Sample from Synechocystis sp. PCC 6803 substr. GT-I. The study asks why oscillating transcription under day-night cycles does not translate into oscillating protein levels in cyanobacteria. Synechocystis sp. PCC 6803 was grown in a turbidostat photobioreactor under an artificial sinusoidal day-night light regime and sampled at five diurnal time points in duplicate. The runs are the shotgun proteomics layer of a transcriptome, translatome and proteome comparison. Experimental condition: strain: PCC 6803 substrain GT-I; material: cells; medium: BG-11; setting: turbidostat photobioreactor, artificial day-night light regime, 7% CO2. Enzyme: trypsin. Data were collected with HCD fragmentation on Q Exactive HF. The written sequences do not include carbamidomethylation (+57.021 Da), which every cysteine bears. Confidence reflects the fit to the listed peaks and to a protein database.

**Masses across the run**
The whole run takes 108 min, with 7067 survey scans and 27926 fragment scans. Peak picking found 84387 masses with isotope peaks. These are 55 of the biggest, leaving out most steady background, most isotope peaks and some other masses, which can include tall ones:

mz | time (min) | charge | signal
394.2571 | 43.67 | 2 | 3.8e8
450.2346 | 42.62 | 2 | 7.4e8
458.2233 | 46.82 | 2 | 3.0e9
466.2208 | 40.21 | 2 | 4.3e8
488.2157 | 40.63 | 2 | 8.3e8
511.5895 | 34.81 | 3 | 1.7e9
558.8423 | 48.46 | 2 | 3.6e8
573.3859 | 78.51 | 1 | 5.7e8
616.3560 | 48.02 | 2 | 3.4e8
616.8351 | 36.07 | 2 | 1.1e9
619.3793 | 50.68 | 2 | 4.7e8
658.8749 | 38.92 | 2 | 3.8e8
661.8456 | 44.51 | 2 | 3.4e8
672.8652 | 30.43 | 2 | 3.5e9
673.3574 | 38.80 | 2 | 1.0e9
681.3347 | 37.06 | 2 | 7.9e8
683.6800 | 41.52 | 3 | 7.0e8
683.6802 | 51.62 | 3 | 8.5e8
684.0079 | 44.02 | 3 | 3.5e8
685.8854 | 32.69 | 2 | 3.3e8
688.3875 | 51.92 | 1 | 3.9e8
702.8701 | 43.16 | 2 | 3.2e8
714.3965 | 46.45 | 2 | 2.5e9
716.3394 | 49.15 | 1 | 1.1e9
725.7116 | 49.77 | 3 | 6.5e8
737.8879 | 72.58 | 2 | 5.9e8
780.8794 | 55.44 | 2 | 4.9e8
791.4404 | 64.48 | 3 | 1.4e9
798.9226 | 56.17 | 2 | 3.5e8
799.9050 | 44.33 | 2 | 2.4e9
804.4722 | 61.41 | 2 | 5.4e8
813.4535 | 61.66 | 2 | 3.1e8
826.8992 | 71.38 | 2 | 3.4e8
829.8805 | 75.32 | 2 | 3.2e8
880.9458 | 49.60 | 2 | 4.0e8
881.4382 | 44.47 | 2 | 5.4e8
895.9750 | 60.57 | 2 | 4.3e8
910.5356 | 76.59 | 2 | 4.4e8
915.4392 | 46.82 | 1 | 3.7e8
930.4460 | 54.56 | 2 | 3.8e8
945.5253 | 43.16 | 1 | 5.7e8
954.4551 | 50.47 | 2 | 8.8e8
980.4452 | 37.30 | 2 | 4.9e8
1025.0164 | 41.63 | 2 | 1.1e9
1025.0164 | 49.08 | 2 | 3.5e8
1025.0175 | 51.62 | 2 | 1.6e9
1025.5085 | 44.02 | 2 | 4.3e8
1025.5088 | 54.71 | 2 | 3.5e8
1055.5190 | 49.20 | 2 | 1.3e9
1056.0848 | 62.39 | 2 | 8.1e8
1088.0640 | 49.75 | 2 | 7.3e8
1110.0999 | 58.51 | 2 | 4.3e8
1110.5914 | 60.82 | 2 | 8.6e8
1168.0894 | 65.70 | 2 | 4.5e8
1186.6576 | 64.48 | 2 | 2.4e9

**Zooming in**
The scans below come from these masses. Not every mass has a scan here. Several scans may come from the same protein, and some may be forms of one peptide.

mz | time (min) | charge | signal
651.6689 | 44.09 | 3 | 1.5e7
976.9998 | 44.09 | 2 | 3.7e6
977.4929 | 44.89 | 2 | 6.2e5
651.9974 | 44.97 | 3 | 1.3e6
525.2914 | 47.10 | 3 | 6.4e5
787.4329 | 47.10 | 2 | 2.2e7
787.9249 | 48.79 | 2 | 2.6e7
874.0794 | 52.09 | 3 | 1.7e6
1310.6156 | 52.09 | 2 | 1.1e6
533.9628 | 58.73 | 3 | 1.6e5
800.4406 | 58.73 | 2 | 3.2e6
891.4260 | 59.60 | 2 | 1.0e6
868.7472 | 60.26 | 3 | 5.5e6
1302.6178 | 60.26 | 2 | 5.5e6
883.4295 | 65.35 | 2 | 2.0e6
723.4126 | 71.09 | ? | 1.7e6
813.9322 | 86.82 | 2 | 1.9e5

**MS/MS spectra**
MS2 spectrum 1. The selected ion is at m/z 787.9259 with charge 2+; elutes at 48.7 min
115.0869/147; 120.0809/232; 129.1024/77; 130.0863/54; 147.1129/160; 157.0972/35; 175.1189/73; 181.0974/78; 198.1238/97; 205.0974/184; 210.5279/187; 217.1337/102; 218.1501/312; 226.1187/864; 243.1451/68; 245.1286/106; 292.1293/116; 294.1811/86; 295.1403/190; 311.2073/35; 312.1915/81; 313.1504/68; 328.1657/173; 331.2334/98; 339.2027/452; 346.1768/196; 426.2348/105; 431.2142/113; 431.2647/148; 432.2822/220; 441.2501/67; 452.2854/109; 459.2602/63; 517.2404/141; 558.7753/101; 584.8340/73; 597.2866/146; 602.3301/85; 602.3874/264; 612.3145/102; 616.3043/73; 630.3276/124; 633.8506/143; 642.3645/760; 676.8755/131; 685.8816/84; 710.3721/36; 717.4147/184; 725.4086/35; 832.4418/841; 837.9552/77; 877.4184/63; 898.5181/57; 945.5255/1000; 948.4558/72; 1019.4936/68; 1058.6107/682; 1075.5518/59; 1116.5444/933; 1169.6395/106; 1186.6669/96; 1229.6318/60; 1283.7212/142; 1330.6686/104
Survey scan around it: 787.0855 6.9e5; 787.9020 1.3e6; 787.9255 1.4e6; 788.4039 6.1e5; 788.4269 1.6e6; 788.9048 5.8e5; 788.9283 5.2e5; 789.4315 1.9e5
Possible identities:
- FGSPQIIN(deam)DGITIAK [99%]
Marked peaks:
115.0869/147 ?; 120.0809/232 immonium F; 129.1024/77 y1-H2O+; 130.0863/54 y1-NH3+; 147.1129/160 y1+; 157.0972/35 ?; 175.1189/73 ?; 181.0974/78 ?; 198.1238/97 int. PQ-CO; 205.0974/184 b2+; 210.5279/187 ?; 217.1337/102 ?; 218.1501/312 y2+; 226.1187/864 int. PQ; 243.1451/68 ?; 245.1286/106 ?; 292.1293/116 b3+; 294.1811/86 ?; 295.1403/190 int. SPQ-H2O; 311.2073/35 ?; 312.1915/81 ?; 313.1504/68 int. SPQ; 328.1657/173 ?; 331.2334/98 y3+; 339.2027/452 int. PQI; 346.1768/196 ?; 426.2348/105 int. SPQI; 431.2142/113 ?; 431.2647/148 ?; 432.2822/220 y4+; 441.2501/67 ?; 452.2854/109 int. PQII; 459.2602/63 ?; 517.2404/141 b5+; 558.7753/101 ?; 584.8340/73 y11-H2O++; 597.2866/146 ?; 602.3301/85 a6+; 602.3874/264 y6+; 612.3145/102 b6-H2O+; 616.3043/73 ?; 630.3276/124 b6+; 633.8506/143 y12-NH3++; 642.3645/760 y12++; 676.8755/131 y13-H2O++; 685.8816/84 y13++; 710.3721/36 ?; 717.4147/184 y7+; 725.4086/35 ?; 832.4418/841 y8+; 837.9552/77 ?; 877.4184/63 ?; 898.5181/57 ?; 945.5255/1000 y9+; 948.4558/72 ?; 1019.4936/68 ?; 1058.6107/682 y10+; 1075.5518/59 ?; 1116.5444/933 ?; 1169.6395/106 y11-NH3+; 1186.6669/96 y11+; 1229.6318/60 ?; 1283.7212/142 y12+; 1330.6686/104 ?

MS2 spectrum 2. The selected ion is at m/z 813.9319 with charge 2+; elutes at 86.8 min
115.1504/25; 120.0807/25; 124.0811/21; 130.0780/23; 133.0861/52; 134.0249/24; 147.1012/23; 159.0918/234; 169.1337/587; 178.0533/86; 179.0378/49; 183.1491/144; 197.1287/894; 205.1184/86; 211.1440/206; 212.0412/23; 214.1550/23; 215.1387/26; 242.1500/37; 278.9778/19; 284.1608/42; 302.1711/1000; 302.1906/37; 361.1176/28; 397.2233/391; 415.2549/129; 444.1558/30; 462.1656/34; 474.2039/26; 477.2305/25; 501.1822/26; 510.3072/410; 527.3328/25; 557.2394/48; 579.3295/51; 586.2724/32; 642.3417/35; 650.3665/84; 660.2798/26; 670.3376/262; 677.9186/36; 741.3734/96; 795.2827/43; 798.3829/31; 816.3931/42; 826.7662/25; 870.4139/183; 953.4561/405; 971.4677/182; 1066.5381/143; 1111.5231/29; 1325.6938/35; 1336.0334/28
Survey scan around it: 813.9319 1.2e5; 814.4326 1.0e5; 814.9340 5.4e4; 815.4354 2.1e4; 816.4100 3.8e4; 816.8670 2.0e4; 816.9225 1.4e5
Possible identities:
- (+26)-ALWLCAETLQLPVS [90%]
Marked peaks:
115.1504/25 ?; 120.0807/25 ?; 124.0811/21 ?; 130.0780/23 ?; 133.0861/52 ?; 134.0249/24 ?; 147.1012/23 ?; 159.0918/234 immonium W; 169.1337/587 int. PV-CO; 178.0533/86 ?; 179.0378/49 ?; 183.1491/144 a2+; 197.1287/894 int. PV; 205.1184/86 y2+; 211.1440/206 b2+; 212.0412/23 ?; 214.1550/23 int. LQ-CO; 215.1387/26 int. TL; 242.1500/37 int. LQ; 278.9778/19 ?; 284.1608/42 y3-H2O+; 302.1711/1000 y3+; 302.1906/37 ?; 361.1176/28 int. CAE; 397.2233/391 b3+; 415.2549/129 y4+; 444.1558/30 ?; 462.1656/34 int. CAET; 474.2039/26 int. LCAE; 477.2305/25 ?; 501.1822/26 ?; 510.3072/410 b4+; 527.3328/25 ?; 557.2394/48 ?; 579.3295/51 ?; 586.2724/32 ?; 642.3417/35 a5+; 650.3665/84 ?; 660.2798/26 ?; 670.3376/262 b5+; 677.9186/36 ?; 741.3734/96 b6+; 795.2827/43 ?; 798.3829/31 ?; 816.3931/42 ?; 826.7662/25 ?; 870.4139/183 b7+; 953.4561/405 b8-H2O+; 971.4677/182 b8+; 1066.5381/143 b9-H2O+; 1111.5231/29 ?; 1325.6938/35 b11+; 1336.0334/28 ?

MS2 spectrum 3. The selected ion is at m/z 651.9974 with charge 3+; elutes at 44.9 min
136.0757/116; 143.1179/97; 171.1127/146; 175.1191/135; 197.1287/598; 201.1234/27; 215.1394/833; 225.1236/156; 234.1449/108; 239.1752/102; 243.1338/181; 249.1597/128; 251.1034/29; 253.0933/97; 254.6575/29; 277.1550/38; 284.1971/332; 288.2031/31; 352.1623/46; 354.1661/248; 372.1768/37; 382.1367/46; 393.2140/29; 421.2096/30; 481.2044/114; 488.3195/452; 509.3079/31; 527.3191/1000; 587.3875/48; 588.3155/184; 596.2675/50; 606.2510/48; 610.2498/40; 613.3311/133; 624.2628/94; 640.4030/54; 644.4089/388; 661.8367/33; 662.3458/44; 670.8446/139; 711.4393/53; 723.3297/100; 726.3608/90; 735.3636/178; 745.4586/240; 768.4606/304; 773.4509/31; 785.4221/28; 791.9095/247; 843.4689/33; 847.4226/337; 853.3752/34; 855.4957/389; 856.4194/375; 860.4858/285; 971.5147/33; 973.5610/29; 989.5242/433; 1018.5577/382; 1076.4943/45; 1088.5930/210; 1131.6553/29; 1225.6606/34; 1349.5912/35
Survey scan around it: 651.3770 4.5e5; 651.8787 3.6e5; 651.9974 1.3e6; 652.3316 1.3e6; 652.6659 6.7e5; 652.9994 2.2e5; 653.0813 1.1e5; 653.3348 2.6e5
Possible identities:
- EIELEDHVEN(deam)TGVSLIR [99%]
Marked peaks:
136.0757/116 ?; 143.1179/97 ?; 171.1127/146 ?; 175.1191/135 y1+; 197.1287/598 ?; 201.1234/27 int. SL; 215.1394/833 a2+; 225.1236/156 b2-H2O+; 234.1449/108 ?; 239.1752/102 ?; 243.1338/181 b2+; 249.1597/128 ?; 251.1034/29 ?; 253.0933/97 int. DH; 254.6575/29 ?; 277.1550/38 ?; 284.1971/332 ?; 288.2031/31 y2+; 352.1623/46 int. DHV; 354.1661/248 b3-H2O+; 372.1768/37 b3+; 382.1367/46 int. EDH; 393.2140/29 ?; 421.2096/30 ?; 481.2044/114 int. EDHV; 488.3195/452 y4+; 509.3079/31 ?; 527.3191/1000 ?; 587.3875/48 y5+; 588.3155/184 ?; 596.2675/50 b10-H2O++; 606.2510/48 ?; 610.2498/40 ?; 613.3311/133 y11++; 624.2628/94 ?; 640.4030/54 ?; 644.4089/388 y6+; 661.8367/33 y12-H2O++; 662.3458/44 ?; 670.8446/139 y12++; 711.4393/53 ?; 723.3297/100 ?; 726.3608/90 y13-H2O++; 735.3636/178 y13++; 745.4586/240 y7+; 768.4606/304 ?; 773.4509/31 ?; 785.4221/28 ?; 791.9095/247 y14++; 843.4689/33 ?; 847.4226/337 y15-H2O++; 853.3752/34 ?; 855.4957/389 ?; 856.4194/375 ?; 860.4858/285 y8+; 971.5147/33 y9-H2O+; 973.5610/29 ?; 989.5242/433 y9+; 1018.5577/382 ?; 1076.4943/45 b9-H2O+; 1088.5930/210 y10+; 1131.6553/29 ?; 1225.6606/34 y11+; 1349.5912/35 b12-H2O+

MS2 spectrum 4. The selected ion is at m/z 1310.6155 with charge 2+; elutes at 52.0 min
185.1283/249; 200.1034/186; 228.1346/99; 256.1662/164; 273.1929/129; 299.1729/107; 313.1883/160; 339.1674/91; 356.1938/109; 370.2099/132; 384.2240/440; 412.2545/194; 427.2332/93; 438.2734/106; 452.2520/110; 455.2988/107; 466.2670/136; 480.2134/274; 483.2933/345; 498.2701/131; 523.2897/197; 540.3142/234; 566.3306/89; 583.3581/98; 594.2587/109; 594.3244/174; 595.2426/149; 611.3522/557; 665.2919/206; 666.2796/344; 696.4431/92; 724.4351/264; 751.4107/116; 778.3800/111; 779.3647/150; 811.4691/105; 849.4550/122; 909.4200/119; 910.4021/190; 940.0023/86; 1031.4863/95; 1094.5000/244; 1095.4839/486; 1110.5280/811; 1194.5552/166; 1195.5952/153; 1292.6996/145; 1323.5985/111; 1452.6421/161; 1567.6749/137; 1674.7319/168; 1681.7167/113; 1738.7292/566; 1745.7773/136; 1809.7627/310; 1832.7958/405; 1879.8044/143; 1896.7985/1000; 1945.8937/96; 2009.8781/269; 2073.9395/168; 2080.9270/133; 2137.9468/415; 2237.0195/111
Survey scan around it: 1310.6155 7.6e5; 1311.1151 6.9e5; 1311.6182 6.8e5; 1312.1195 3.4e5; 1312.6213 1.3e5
Possible identities:
- AIAQVGAISAGNDEEVGQMIAN(deam)AM(ox)DK [95%]
Marked peaks:
185.1283/249 b2+; 200.1034/186 int. AQ; 228.1346/99 int. QV; 256.1662/164 b3+; 273.1929/129 ?; 299.1729/107 int. AQV; 313.1883/160 int. IAQ; 339.1674/91 ?; 356.1938/109 int. AQVG; 370.2099/132 ?; 384.2240/440 b4+; 412.2545/194 int. IAQV; 427.2332/93 ?; 438.2734/106 ?; 452.2520/110 ?; 455.2988/107 a5+; 466.2670/136 b5-NH3+; 480.2134/274 y4+; 483.2933/345 b5+; 498.2701/131 ?; 523.2897/197 b6-NH3+; 540.3142/234 b6+; 566.3306/89 ?; 583.3581/98 a7+; 594.2587/109 ?; 594.3244/174 b7-NH3+; 595.2426/149 y5+; 611.3522/557 b7+; 665.2919/206 ?; 666.2796/344 y6+; 696.4431/92 a8+; 724.4351/264 b8+; 751.4107/116 ?; 778.3800/111 ?; 779.3647/150 y7+; 811.4691/105 b9+; 849.4550/122 ?; 909.4200/119 ?; 910.4021/190 y8+; 940.0023/86 ?; 1031.4863/95 y10-CH4SO+; 1094.5000/244 ?; 1095.4839/486 y10+; 1110.5280/811 ?; 1194.5552/166 y11+; 1195.5952/153 ?; 1292.6996/145 ?; 1323.5985/111 y12+; 1452.6421/161 y13+; 1567.6749/137 y14+; 1674.7319/168 y16-CH4SO+; 1681.7167/113 y15+; 1738.7292/566 y16+; 1745.7773/136 y17-CH4SO+; 1809.7627/310 y17+; 1832.7958/405 y18-CH4SO+; 1879.8044/143 ?; 1896.7985/1000 y18+; 1945.8937/96 y19-CH4SO+; 2009.8781/269 y19+; 2073.9395/168 y21-CH4SO+; 2080.9270/133 y20+; 2137.9468/415 y21+; 2237.0195/111 y22+

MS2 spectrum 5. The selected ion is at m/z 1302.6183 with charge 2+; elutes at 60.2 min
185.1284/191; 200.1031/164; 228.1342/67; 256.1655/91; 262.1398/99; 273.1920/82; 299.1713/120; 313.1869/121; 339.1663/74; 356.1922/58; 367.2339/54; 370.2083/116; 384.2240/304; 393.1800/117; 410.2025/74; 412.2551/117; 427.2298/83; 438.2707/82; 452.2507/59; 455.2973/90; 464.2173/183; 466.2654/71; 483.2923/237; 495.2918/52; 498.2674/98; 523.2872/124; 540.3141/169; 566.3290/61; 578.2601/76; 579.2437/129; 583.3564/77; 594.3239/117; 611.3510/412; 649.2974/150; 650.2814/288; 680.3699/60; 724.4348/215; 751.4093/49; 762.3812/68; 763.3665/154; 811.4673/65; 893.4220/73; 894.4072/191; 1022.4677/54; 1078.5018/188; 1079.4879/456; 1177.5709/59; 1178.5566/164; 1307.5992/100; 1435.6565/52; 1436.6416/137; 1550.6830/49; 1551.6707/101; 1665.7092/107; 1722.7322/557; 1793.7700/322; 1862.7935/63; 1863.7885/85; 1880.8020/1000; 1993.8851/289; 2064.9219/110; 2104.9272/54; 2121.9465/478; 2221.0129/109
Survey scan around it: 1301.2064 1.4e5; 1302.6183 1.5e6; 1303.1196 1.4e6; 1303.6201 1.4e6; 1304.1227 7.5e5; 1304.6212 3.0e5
Against scan 4, the neutral mass is about 15.99 Da lighter. Shared peaks include scan 4's b2+, b3+, b4+, b5+, b6+, b7+, b8+ and b9+. Moved by the same mass: that scan's y4+ to 464.2173, y5+ to 579.2437, y6+ to 650.2814, y7+ to 763.3665, y8+ to 894.4072.
Possible identities:
- AIAQVGAISAGNDEEVGQMIAN(deam)AMDK [95%]
Marked peaks:
185.1284/191 b2+; 200.1031/164 int. AQ; 228.1342/67 int. QV; 256.1655/91 b3+; 262.1398/99 y2+; 273.1920/82 ?; 299.1713/120 int. AQV; 313.1869/121 int. IAQ; 339.1663/74 ?; 356.1922/58 int. AQVG; 367.2339/54 ?; 370.2083/116 ?; 384.2240/304 b4+; 393.1800/117 y3+; 410.2025/74 ?; 412.2551/117 int. IAQV; 427.2298/83 ?; 438.2707/82 ?; 452.2507/59 ?; 455.2973/90 a5+; 464.2173/183 y4+; 466.2654/71 b5-NH3+; 483.2923/237 b5+; 495.2918/52 ?; 498.2674/98 ?; 523.2872/124 b6-NH3+; 540.3141/169 b6+; 566.3290/61 ?; 578.2601/76 ?; 579.2437/129 y5+; 583.3564/77 a7+; 594.3239/117 b7-NH3+; 611.3510/412 b7+; 649.2974/150 ?; 650.2814/288 y6+; 680.3699/60 ?; 724.4348/215 b8+; 751.4093/49 ?; 762.3812/68 ?; 763.3665/154 y7+; 811.4673/65 b9+; 893.4220/73 ?; 894.4072/191 y8+; 1022.4677/54 y9+; 1078.5018/188 ?; 1079.4879/456 y10+; 1177.5709/59 ?; 1178.5566/164 y11+; 1307.5992/100 y12+; 1435.6565/52 ?; 1436.6416/137 y13+; 1550.6830/49 ?; 1551.6707/101 y14+; 1665.7092/107 y15+; 1722.7322/557 y16+; 1793.7700/322 y17+; 1862.7935/63 y18-H2O+; 1863.7885/85 y18-NH3+; 1880.8020/1000 y18+; 1993.8851/289 y19+; 2064.9219/110 y20+; 2104.9272/54 y21-NH3+; 2121.9465/478 y21+; 2221.0129/109 y22+

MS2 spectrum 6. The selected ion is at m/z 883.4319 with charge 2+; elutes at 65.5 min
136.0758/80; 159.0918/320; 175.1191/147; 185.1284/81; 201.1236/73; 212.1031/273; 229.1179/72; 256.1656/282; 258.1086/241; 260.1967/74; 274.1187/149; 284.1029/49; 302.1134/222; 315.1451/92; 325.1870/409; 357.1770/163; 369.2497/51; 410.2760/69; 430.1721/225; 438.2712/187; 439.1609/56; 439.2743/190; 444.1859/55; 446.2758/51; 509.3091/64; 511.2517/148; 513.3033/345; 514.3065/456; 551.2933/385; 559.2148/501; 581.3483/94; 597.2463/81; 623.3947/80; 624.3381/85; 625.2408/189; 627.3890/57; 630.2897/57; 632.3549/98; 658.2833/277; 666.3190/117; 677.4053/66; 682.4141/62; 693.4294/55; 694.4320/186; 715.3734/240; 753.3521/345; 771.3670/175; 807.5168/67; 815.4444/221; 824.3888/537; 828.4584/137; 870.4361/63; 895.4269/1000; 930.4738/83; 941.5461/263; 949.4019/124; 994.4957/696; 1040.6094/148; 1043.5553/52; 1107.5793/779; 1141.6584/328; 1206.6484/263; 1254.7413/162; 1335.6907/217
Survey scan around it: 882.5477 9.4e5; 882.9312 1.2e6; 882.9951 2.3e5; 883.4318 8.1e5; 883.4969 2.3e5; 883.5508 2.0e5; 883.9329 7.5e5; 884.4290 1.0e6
Possible identities:
- DWQEVLVAASDGTFAR isolated at M+1 [90%]
Marked peaks:
136.0758/80 ?; 159.0918/320 immonium W; 175.1191/147 y1+; 185.1284/81 ?; 201.1236/73 int. EV-CO; 212.1031/273 ?; 229.1179/72 int. EV; 256.1656/282 ?; 258.1086/241 int. QE; 260.1967/74 ?; 274.1187/149 a2+; 284.1029/49 b2-H2O+; 302.1134/222 b2+; 315.1451/92 int. WQ; 325.1870/409 ?; 357.1770/163 int. QEV; 369.2497/51 ?; 410.2760/69 ?; 430.1721/225 b3+; 438.2712/187 ?; 439.1609/56 ?; 439.2743/190 ?; 444.1859/55 int. WQE; 446.2758/51 ?; 509.3091/64 ?; 511.2517/148 ?; 513.3033/345 ?; 514.3065/456 ?; 551.2933/385 y5+; 559.2148/501 b4+; 581.3483/94 ?; 597.2463/81 ?; 623.3947/80 ?; 624.3381/85 ?; 625.2408/189 ?; 627.3890/57 ?; 630.2897/57 a5+; 632.3549/98 ?; 658.2833/277 b5+; 666.3190/117 y6+; 677.4053/66 ?; 682.4141/62 ?; 693.4294/55 ?; 694.4320/186 ?; 715.3734/240 ?; 753.3521/345 y7+; 771.3670/175 b6+; 807.5168/67 ?; 815.4444/221 ?; 824.3888/537 y8+; 828.4584/137 ?; 870.4361/63 b7+; 895.4269/1000 y9+; 930.4738/83 ?; 941.5461/263 ?; 949.4019/124 ?; 994.4957/696 y10+; 1040.6094/148 ?; 1043.5553/52 ?; 1107.5793/779 y11+; 1141.6584/328 ?; 1206.6484/263 y12+; 1254.7413/162 ?; 1335.6907/217 y13+
Likely co-fragmented peptide: ADPNLLTVILPQSLDR (2+, m/z 883.00): 511.2517 is b5+; 624.3381 is b6+; 715.3734 is y6+; 828.4584 is y7+; 941.5461 is y8+; 1040.6094 is y9+; 1141.6584 is y10+; 1254.7413 is y11+

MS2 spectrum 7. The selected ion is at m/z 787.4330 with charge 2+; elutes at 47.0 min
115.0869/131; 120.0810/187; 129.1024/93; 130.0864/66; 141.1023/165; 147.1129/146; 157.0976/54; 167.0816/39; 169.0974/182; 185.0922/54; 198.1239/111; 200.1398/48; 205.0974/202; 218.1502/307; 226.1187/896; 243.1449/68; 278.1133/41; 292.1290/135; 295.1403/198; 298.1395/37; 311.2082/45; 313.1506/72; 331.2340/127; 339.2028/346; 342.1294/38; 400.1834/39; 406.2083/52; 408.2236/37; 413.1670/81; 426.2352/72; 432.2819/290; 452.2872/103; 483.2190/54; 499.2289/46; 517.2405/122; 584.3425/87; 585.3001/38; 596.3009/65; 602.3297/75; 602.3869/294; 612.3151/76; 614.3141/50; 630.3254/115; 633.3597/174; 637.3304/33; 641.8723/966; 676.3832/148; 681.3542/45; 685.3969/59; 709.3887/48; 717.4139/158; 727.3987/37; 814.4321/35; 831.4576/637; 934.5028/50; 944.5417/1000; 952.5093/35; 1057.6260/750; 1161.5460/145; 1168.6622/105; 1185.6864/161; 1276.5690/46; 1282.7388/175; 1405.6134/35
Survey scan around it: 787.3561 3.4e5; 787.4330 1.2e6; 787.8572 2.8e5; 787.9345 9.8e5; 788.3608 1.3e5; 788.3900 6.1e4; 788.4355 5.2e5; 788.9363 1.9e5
Relative to scan 1, the neutral mass is about 0.99 Da lighter. Shared peaks include scan 1's b5+, b6+, y1+, y2+, y3+, y4+, y6+ and y7+. Moved by the same mass: that scan's y8+ to 831.4576, y9+ to 944.5417, y10+ to 1057.6260, y11+ to 1185.6864, y12+ to 1282.7388.
Possible identities:
- FGSPQIINDGITIAK [99%]
Marked peaks:
115.0869/131 ?; 120.0810/187 immonium F; 129.1024/93 y1-H2O+; 130.0864/66 y1-NH3+; 141.1023/165 ?; 147.1129/146 y1+; 157.0976/54 int. SP-CO; 167.0816/39 int. SP-H2O; 169.0974/182 ?; 185.0922/54 int. SP; 198.1239/111 int. PQ-CO; 200.1398/48 y2-H2O+; 205.0974/202 b2+; 218.1502/307 y2+; 226.1187/896 int. PQ; 243.1449/68 ?; 278.1133/41 ?; 292.1290/135 b3+; 295.1403/198 int. SPQ-H2O; 298.1395/37 ?; 311.2082/45 ?; 313.1506/72 int. SPQ; 331.2340/127 y3+; 339.2028/346 int. PQI; 342.1294/38 ?; 400.1834/39 int. INDG; 406.2083/52 ?; 408.2236/37 ?; 413.1670/81 ?; 426.2352/72 int. SPQI; 432.2819/290 y4+; 452.2872/103 int. PQII; 483.2190/54 ?; 499.2289/46 b5-H2O+; 517.2405/122 b5+; 584.3425/87 y11-H2O++; 585.3001/38 ?; 596.3009/65 ?; 602.3297/75 a6+; 602.3869/294 y6+; 612.3151/76 b6-H2O+; 614.3141/50 ?; 630.3254/115 b6+; 633.3597/174 y12-NH3++; 637.3304/33 ?; 641.8723/966 y12++; 676.3832/148 y13-H2O++; 681.3542/45 int. PQIIND; 685.3969/59 ?; 709.3887/48 ?; 717.4139/158 y7+; 727.3987/37 ?; 814.4321/35 y8-NH3+; 831.4576/637 y8+; 934.5028/50 ?; 944.5417/1000 y9+; 952.5093/35 ?; 1057.6260/750 y10+; 1161.5460/145 ?; 1168.6622/105 y11-NH3+; 1185.6864/161 y11+; 1276.5690/46 ?; 1282.7388/175 y12+; 1405.6134/35 ?

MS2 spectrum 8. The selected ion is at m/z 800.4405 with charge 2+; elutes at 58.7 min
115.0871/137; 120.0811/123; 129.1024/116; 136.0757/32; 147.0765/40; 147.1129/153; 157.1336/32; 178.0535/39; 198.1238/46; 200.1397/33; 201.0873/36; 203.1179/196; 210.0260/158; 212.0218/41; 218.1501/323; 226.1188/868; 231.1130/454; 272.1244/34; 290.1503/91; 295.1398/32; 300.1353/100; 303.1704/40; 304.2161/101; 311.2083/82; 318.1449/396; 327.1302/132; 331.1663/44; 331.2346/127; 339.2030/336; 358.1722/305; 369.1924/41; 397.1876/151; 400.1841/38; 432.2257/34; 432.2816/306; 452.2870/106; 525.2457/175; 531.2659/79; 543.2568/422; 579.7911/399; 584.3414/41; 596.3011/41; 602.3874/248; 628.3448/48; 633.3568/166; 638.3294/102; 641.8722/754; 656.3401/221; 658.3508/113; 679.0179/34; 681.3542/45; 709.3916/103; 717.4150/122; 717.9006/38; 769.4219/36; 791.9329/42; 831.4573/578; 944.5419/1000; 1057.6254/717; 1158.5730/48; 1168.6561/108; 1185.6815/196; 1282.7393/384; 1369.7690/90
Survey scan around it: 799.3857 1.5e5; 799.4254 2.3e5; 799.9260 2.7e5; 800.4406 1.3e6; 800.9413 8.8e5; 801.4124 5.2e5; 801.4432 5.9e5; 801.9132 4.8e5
Relative to scan 7, the neutral mass is about 26.02 Da heavier. Recurring here: that scan's y6+, y7+, y8+, y9+, y10+, y11+, y12+ and y12++. Shifted by that mass: that scan's b2+ to 231.1130, b3+ to 318.1449, b5+ to 543.2568, b6+ to 656.3401.
Possible identities:
- (+26)-FGSPQIINDGITIAK [85%]
Marked peaks:
115.0871/137 ?; 120.0811/123 immonium F; 129.1024/116 y1-H2O+; 136.0757/32 ?; 147.0765/40 ?; 147.1129/153 y1+; 157.1336/32 ?; 178.0535/39 ?; 198.1238/46 int. PQ-CO; 200.1397/33 y2-H2O+; 201.0873/36 ?; 203.1179/196 a2+; 210.0260/158 ?; 212.0218/41 ?; 218.1501/323 y2+; 226.1188/868 int. PQ; 231.1130/454 b2+; 272.1244/34 ?; 290.1503/91 a3+; 295.1398/32 ?; 300.1353/100 b3-H2O+; 303.1704/40 ?; 304.2161/101 ?; 311.2083/82 ?; 318.1449/396 b3+; 327.1302/132 ?; 331.1663/44 ?; 331.2346/127 y3+; 339.2030/336 int. PQI; 358.1722/305 ?; 369.1924/41 ?; 397.1876/151 b4-H2O+; 400.1841/38 int. INDG; 432.2257/34 ?; 432.2816/306 y4+; 452.2870/106 int. PQII; 525.2457/175 b5-H2O+; 531.2659/79 ?; 543.2568/422 b5+; 579.7911/399 ?; 584.3414/41 y11-H2O++; 596.3011/41 ?; 602.3874/248 y6+; 628.3448/48 a6+; 633.3568/166 y12-NH3++; 638.3294/102 b6-H2O+; 641.8722/754 y12++; 656.3401/221 b6+; 658.3508/113 ?; 679.0179/34 ?; 681.3542/45 int. PQIIND; 709.3916/103 ?; 717.4150/122 y7+; 717.9006/38 ?; 769.4219/36 b7+; 791.9329/42 p-NH3++; 831.4573/578 y8+; 944.5419/1000 y9+; 1057.6254/717 y10+; 1158.5730/48 ?; 1168.6561/108 y11-NH3+; 1185.6815/196 y11+; 1282.7393/384 y12+; 1369.7690/90 y13+

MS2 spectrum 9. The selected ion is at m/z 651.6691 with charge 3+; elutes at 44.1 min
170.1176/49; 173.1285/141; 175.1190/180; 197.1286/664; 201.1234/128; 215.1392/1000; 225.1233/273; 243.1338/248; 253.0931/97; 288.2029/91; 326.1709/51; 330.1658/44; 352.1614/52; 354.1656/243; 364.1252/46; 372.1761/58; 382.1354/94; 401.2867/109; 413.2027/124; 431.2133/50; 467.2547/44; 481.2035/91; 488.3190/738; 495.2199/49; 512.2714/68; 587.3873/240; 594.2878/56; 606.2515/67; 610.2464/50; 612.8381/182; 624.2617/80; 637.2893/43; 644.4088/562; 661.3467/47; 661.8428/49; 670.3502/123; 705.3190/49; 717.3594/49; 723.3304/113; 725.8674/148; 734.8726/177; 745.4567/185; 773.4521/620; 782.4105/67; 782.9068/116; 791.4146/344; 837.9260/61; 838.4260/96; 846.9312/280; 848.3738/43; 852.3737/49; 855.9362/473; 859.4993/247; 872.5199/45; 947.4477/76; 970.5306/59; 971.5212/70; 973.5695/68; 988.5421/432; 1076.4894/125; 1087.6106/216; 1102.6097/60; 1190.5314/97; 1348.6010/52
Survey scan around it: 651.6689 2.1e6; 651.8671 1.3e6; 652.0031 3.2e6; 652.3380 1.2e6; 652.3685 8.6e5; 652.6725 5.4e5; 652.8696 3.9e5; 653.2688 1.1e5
Against scan 3, the neutral mass is about 0.98 Da lighter. Recurring here: that scan's b2+, b3+, y1+, y2+, y4+, y5+, y6+ and y7+. Shifted by that mass, divided by the ion's charge: scan 3's y8+ to 859.4993, y9+ to 988.5421, y10+ to 1087.6106, y11++ to 612.8381, y12++ to 670.3502.
Possible identities:
- EIELEDHVENTGVSLIR [99%]
Marked peaks:
170.1176/49 ?; 173.1285/141 ?; 175.1190/180 y1+; 197.1286/664 ?; 201.1234/128 ?; 215.1392/1000 a2+; 225.1233/273 b2-H2O+; 243.1338/248 b2+; 253.0931/97 int. DH; 288.2029/91 y2+; 326.1709/51 ?; 330.1658/44 ?; 352.1614/52 int. DHV; 354.1656/243 b3-H2O+; 364.1252/46 int. EDH-H2O; 372.1761/58 b3+; 382.1354/94 int. EDH; 401.2867/109 y3+; 413.2027/124 ?; 431.2133/50 ?; 467.2547/44 b4-H2O+; 481.2035/91 int. EDHV; 488.3190/738 y4+; 495.2199/49 int. LEDH; 512.2714/68 ?; 587.3873/240 y5+; 594.2878/56 ?; 606.2515/67 ?; 610.2464/50 ?; 612.8381/182 y11++; 624.2617/80 ?; 637.2893/43 ?; 644.4088/562 y6+; 661.3467/47 y12-H2O++; 661.8428/49 y12-NH3++; 670.3502/123 y12++; 705.3190/49 ?; 717.3594/49 ?; 723.3304/113 ?; 725.8674/148 y13-H2O++; 734.8726/177 y13++; 745.4567/185 y7+; 773.4521/620 ?; 782.4105/67 y14-H2O++; 782.9068/116 y14-NH3++; 791.4146/344 y14++; 837.9260/61 ?; 838.4260/96 ?; 846.9312/280 y15-H2O++; 848.3738/43 b7-H2O+; 852.3737/49 ?; 855.9362/473 y15++; 859.4993/247 y8+; 872.5199/45 ?; 947.4477/76 b8-H2O+; 970.5306/59 y9-H2O+; 971.5212/70 y9-NH3+; 973.5695/68 ?; 988.5421/432 y9+; 1076.4894/125 b9-H2O+; 1087.6106/216 y10+; 1102.6097/60 ?; 1190.5314/97 b10-H2O+; 1348.6010/52 b12-H2O+
Likely co-fragmented peptide: SLETVPTISSLR (2+, m/z 651.87): 201.1234 is b2+; 330.1658 is b3+; 431.2133 is b4+; 773.4521 is y7+; 872.5199 is y8+; 973.5695 is y9+; 1102.6097 is y10+

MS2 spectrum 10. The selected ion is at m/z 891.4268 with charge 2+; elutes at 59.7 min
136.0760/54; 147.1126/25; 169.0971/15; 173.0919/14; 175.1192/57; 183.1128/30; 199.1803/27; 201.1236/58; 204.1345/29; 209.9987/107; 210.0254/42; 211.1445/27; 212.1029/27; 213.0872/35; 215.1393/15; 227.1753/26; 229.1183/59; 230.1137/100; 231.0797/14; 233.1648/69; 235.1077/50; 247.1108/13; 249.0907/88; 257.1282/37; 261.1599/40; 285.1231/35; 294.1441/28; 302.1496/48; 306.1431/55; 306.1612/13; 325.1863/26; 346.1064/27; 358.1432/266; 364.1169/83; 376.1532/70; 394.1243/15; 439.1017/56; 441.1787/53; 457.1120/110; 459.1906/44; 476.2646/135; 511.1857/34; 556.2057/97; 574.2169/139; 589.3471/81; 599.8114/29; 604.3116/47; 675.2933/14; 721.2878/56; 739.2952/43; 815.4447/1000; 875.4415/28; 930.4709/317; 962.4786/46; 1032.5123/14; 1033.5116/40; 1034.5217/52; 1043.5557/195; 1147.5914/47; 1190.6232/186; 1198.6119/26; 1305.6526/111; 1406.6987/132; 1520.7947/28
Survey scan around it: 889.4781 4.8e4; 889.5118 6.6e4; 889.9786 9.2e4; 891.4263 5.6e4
Possible identities:
- EVM(ox)TDFLDPEIGLMR [99%]
Marked peaks:
136.0760/54 ?; 147.1126/25 ?; 169.0971/15 ?; 173.0919/14 ?; 175.1192/57 y1+; 183.1128/30 ?; 199.1803/27 ?; 201.1236/58 a2+; 204.1345/29 ?; 209.9987/107 ?; 210.0254/42 ?; 211.1445/27 ?; 212.1029/27 ?; 213.0872/35 int. DP; 215.1393/15 ?; 227.1753/26 ?; 229.1183/59 b2+; 230.1137/100 ?; 231.0797/14 int. M(ox)T-H2O; 233.1648/69 int. FL-CO; 235.1077/50 ?; 247.1108/13 int. VM(ox); 249.0907/88 int. M(ox)T; 257.1282/37 ?; 261.1599/40 int. FL; 285.1231/35 ?; 294.1441/28 ?; 302.1496/48 ?; 306.1431/55 ?; 306.1612/13 y2+; 325.1863/26 ?; 346.1064/27 int. M(ox)TD-H2O; 358.1432/266 b3-H2O+; 364.1169/83 int. M(ox)TD; 376.1532/70 b3+; 394.1243/15 ?; 439.1017/56 ?; 441.1787/53 ?; 457.1120/110 ?; 459.1906/44 b4-H2O+; 476.2646/135 y4+; 511.1857/34 int. M(ox)TDF; 556.2057/97 ?; 574.2169/139 b5-H2O+; 589.3471/81 y5+; 599.8114/29 ?; 604.3116/47 ?; 675.2933/14 ?; 721.2878/56 b6-H2O+; 739.2952/43 b6+; 815.4447/1000 y7+; 875.4415/28 ?; 930.4709/317 y8+; 962.4786/46 ?; 1032.5123/14 ?; 1033.5116/40 ?; 1034.5217/52 ?; 1043.5557/195 y9+; 1147.5914/47 ?; 1190.6232/186 y10+; 1198.6119/26 ?; 1305.6526/111 y11+; 1406.6987/132 y12+; 1520.7947/28 ?

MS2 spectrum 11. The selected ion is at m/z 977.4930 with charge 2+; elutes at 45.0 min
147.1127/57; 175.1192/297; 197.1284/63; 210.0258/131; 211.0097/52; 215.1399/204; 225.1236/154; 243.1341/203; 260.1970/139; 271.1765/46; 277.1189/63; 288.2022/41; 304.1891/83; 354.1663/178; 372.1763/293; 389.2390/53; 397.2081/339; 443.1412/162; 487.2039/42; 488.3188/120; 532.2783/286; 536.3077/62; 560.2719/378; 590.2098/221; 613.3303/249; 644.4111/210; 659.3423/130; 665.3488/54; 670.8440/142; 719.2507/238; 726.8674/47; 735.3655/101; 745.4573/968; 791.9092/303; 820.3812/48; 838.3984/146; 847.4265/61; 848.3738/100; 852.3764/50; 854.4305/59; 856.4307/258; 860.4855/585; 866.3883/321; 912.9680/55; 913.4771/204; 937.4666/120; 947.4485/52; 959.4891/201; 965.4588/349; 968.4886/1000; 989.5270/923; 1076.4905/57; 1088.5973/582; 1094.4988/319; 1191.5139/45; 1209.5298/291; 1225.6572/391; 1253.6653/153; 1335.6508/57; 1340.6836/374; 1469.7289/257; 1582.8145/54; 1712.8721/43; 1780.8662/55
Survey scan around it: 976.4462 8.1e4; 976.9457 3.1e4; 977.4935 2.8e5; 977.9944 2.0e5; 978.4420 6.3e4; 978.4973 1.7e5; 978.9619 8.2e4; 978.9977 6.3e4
Same neutral mass as scan 3, in a different charge state and at about the same time. Shared peaks include that scan's y8+, y9+, y10+, y11+, y11++, y12++, y13++ and y14++.
Possible identities:
- EIELEDHVEN(deam)TGVSLIR [99%]
Marked peaks:
147.1127/57 ?; 175.1192/297 y1+; 197.1284/63 ?; 210.0258/131 ?; 211.0097/52 ?; 215.1399/204 a2+; 225.1236/154 b2-H2O+; 243.1341/203 b2+; 260.1970/139 ?; 271.1765/46 y2-NH3+; 277.1189/63 ?; 288.2022/41 y2+; 304.1891/83 ?; 354.1663/178 b3-H2O+; 372.1763/293 b3+; 389.2390/53 ?; 397.2081/339 ?; 443.1412/162 ?; 487.2039/42 int. ELED; 488.3188/120 y4+; 532.2783/286 ?; 536.3077/62 ?; 560.2719/378 ?; 590.2098/221 ?; 613.3303/249 y11++; 644.4111/210 y6+; 659.3423/130 ?; 665.3488/54 ?; 670.8440/142 y12++; 719.2507/238 ?; 726.8674/47 ?; 735.3655/101 y13++; 745.4573/968 y7+; 791.9092/303 y14++; 820.3812/48 ?; 838.3984/146 a7+; 847.4265/61 y15-H2O++; 848.3738/100 b7-H2O+; 852.3764/50 ?; 854.4305/59 ?; 856.4307/258 y15++; 860.4855/585 y8+; 866.3883/321 b7+; 912.9680/55 y16++; 913.4771/204 ?; 937.4666/120 a8+; 947.4485/52 b8-H2O+; 959.4891/201 ?; 965.4588/349 b8+; 968.4886/1000 p-H2O++; 989.5270/923 y9+; 1076.4905/57 b9-H2O+; 1088.5973/582 y10+; 1094.4988/319 b9+; 1191.5139/45 b10-H2O+; 1209.5298/291 b10+; 1225.6572/391 y11+; 1253.6653/153 ?; 1335.6508/57 ?; 1340.6836/374 y12+; 1469.7289/257 y13+; 1582.8145/54 y14+; 1712.8721/43 ?; 1780.8662/55 ?

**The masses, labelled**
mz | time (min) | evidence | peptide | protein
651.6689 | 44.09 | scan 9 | EIELEDHVENTGVSLIR | groEL1
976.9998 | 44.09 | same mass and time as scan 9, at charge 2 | EIELEDHVENTGVSLIR | groEL1
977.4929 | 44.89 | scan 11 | EIELEDHVEN(deam)TGVSLIR | groEL1
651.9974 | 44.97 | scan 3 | EIELEDHVEN(deam)TGVSLIR | groEL1
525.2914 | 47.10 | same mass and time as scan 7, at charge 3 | FGSPQIINDGITIAK | groEL1
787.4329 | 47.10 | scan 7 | FGSPQIINDGITIAK | groEL1
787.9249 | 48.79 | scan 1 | FGSPQIIN(deam)DGITIAK | groEL1
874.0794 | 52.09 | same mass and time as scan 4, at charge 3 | AIAQVGAISAGNDEEVGQMIAN(deam)AM(ox)DK | groEL1
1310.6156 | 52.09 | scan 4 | AIAQVGAISAGNDEEVGQMIAN(deam)AM(ox)DK | groEL1
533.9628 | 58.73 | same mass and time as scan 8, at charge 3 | (+26)-FGSPQIINDGITIAK | groEL1
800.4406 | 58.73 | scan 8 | (+26)-FGSPQIINDGITIAK | groEL1
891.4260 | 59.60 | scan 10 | EVM(ox)TDFLDPEIGLMR | Renin-binding protein (P74124)
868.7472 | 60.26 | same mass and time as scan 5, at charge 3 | AIAQVGAISAGNDEEVGQMIAN(deam)AMDK | groEL1
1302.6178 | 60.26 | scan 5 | AIAQVGAISAGNDEEVGQMIAN(deam)AMDK | groEL1
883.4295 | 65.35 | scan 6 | DWQEVLVAASDGTFAR isolated at M+1 | -
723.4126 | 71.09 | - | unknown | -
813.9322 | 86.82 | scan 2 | (+26)-ALWLCAETLQLPVS | Renin-binding protein (P74124)

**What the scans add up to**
- Scans 1, 3, 4, 5, 7, 8, 9 and 11: 3 peptides of Chaperonin GroEL 1 (groEL1, Q05972). These scans cover residues 43-74 and 142-167 of its 541 residues.
- Scans 2 and 10: 2 peptides of Renin-binding protein (slr1975, P74124). These scans cover residues 205-219 and 378-391 of its 391 residues.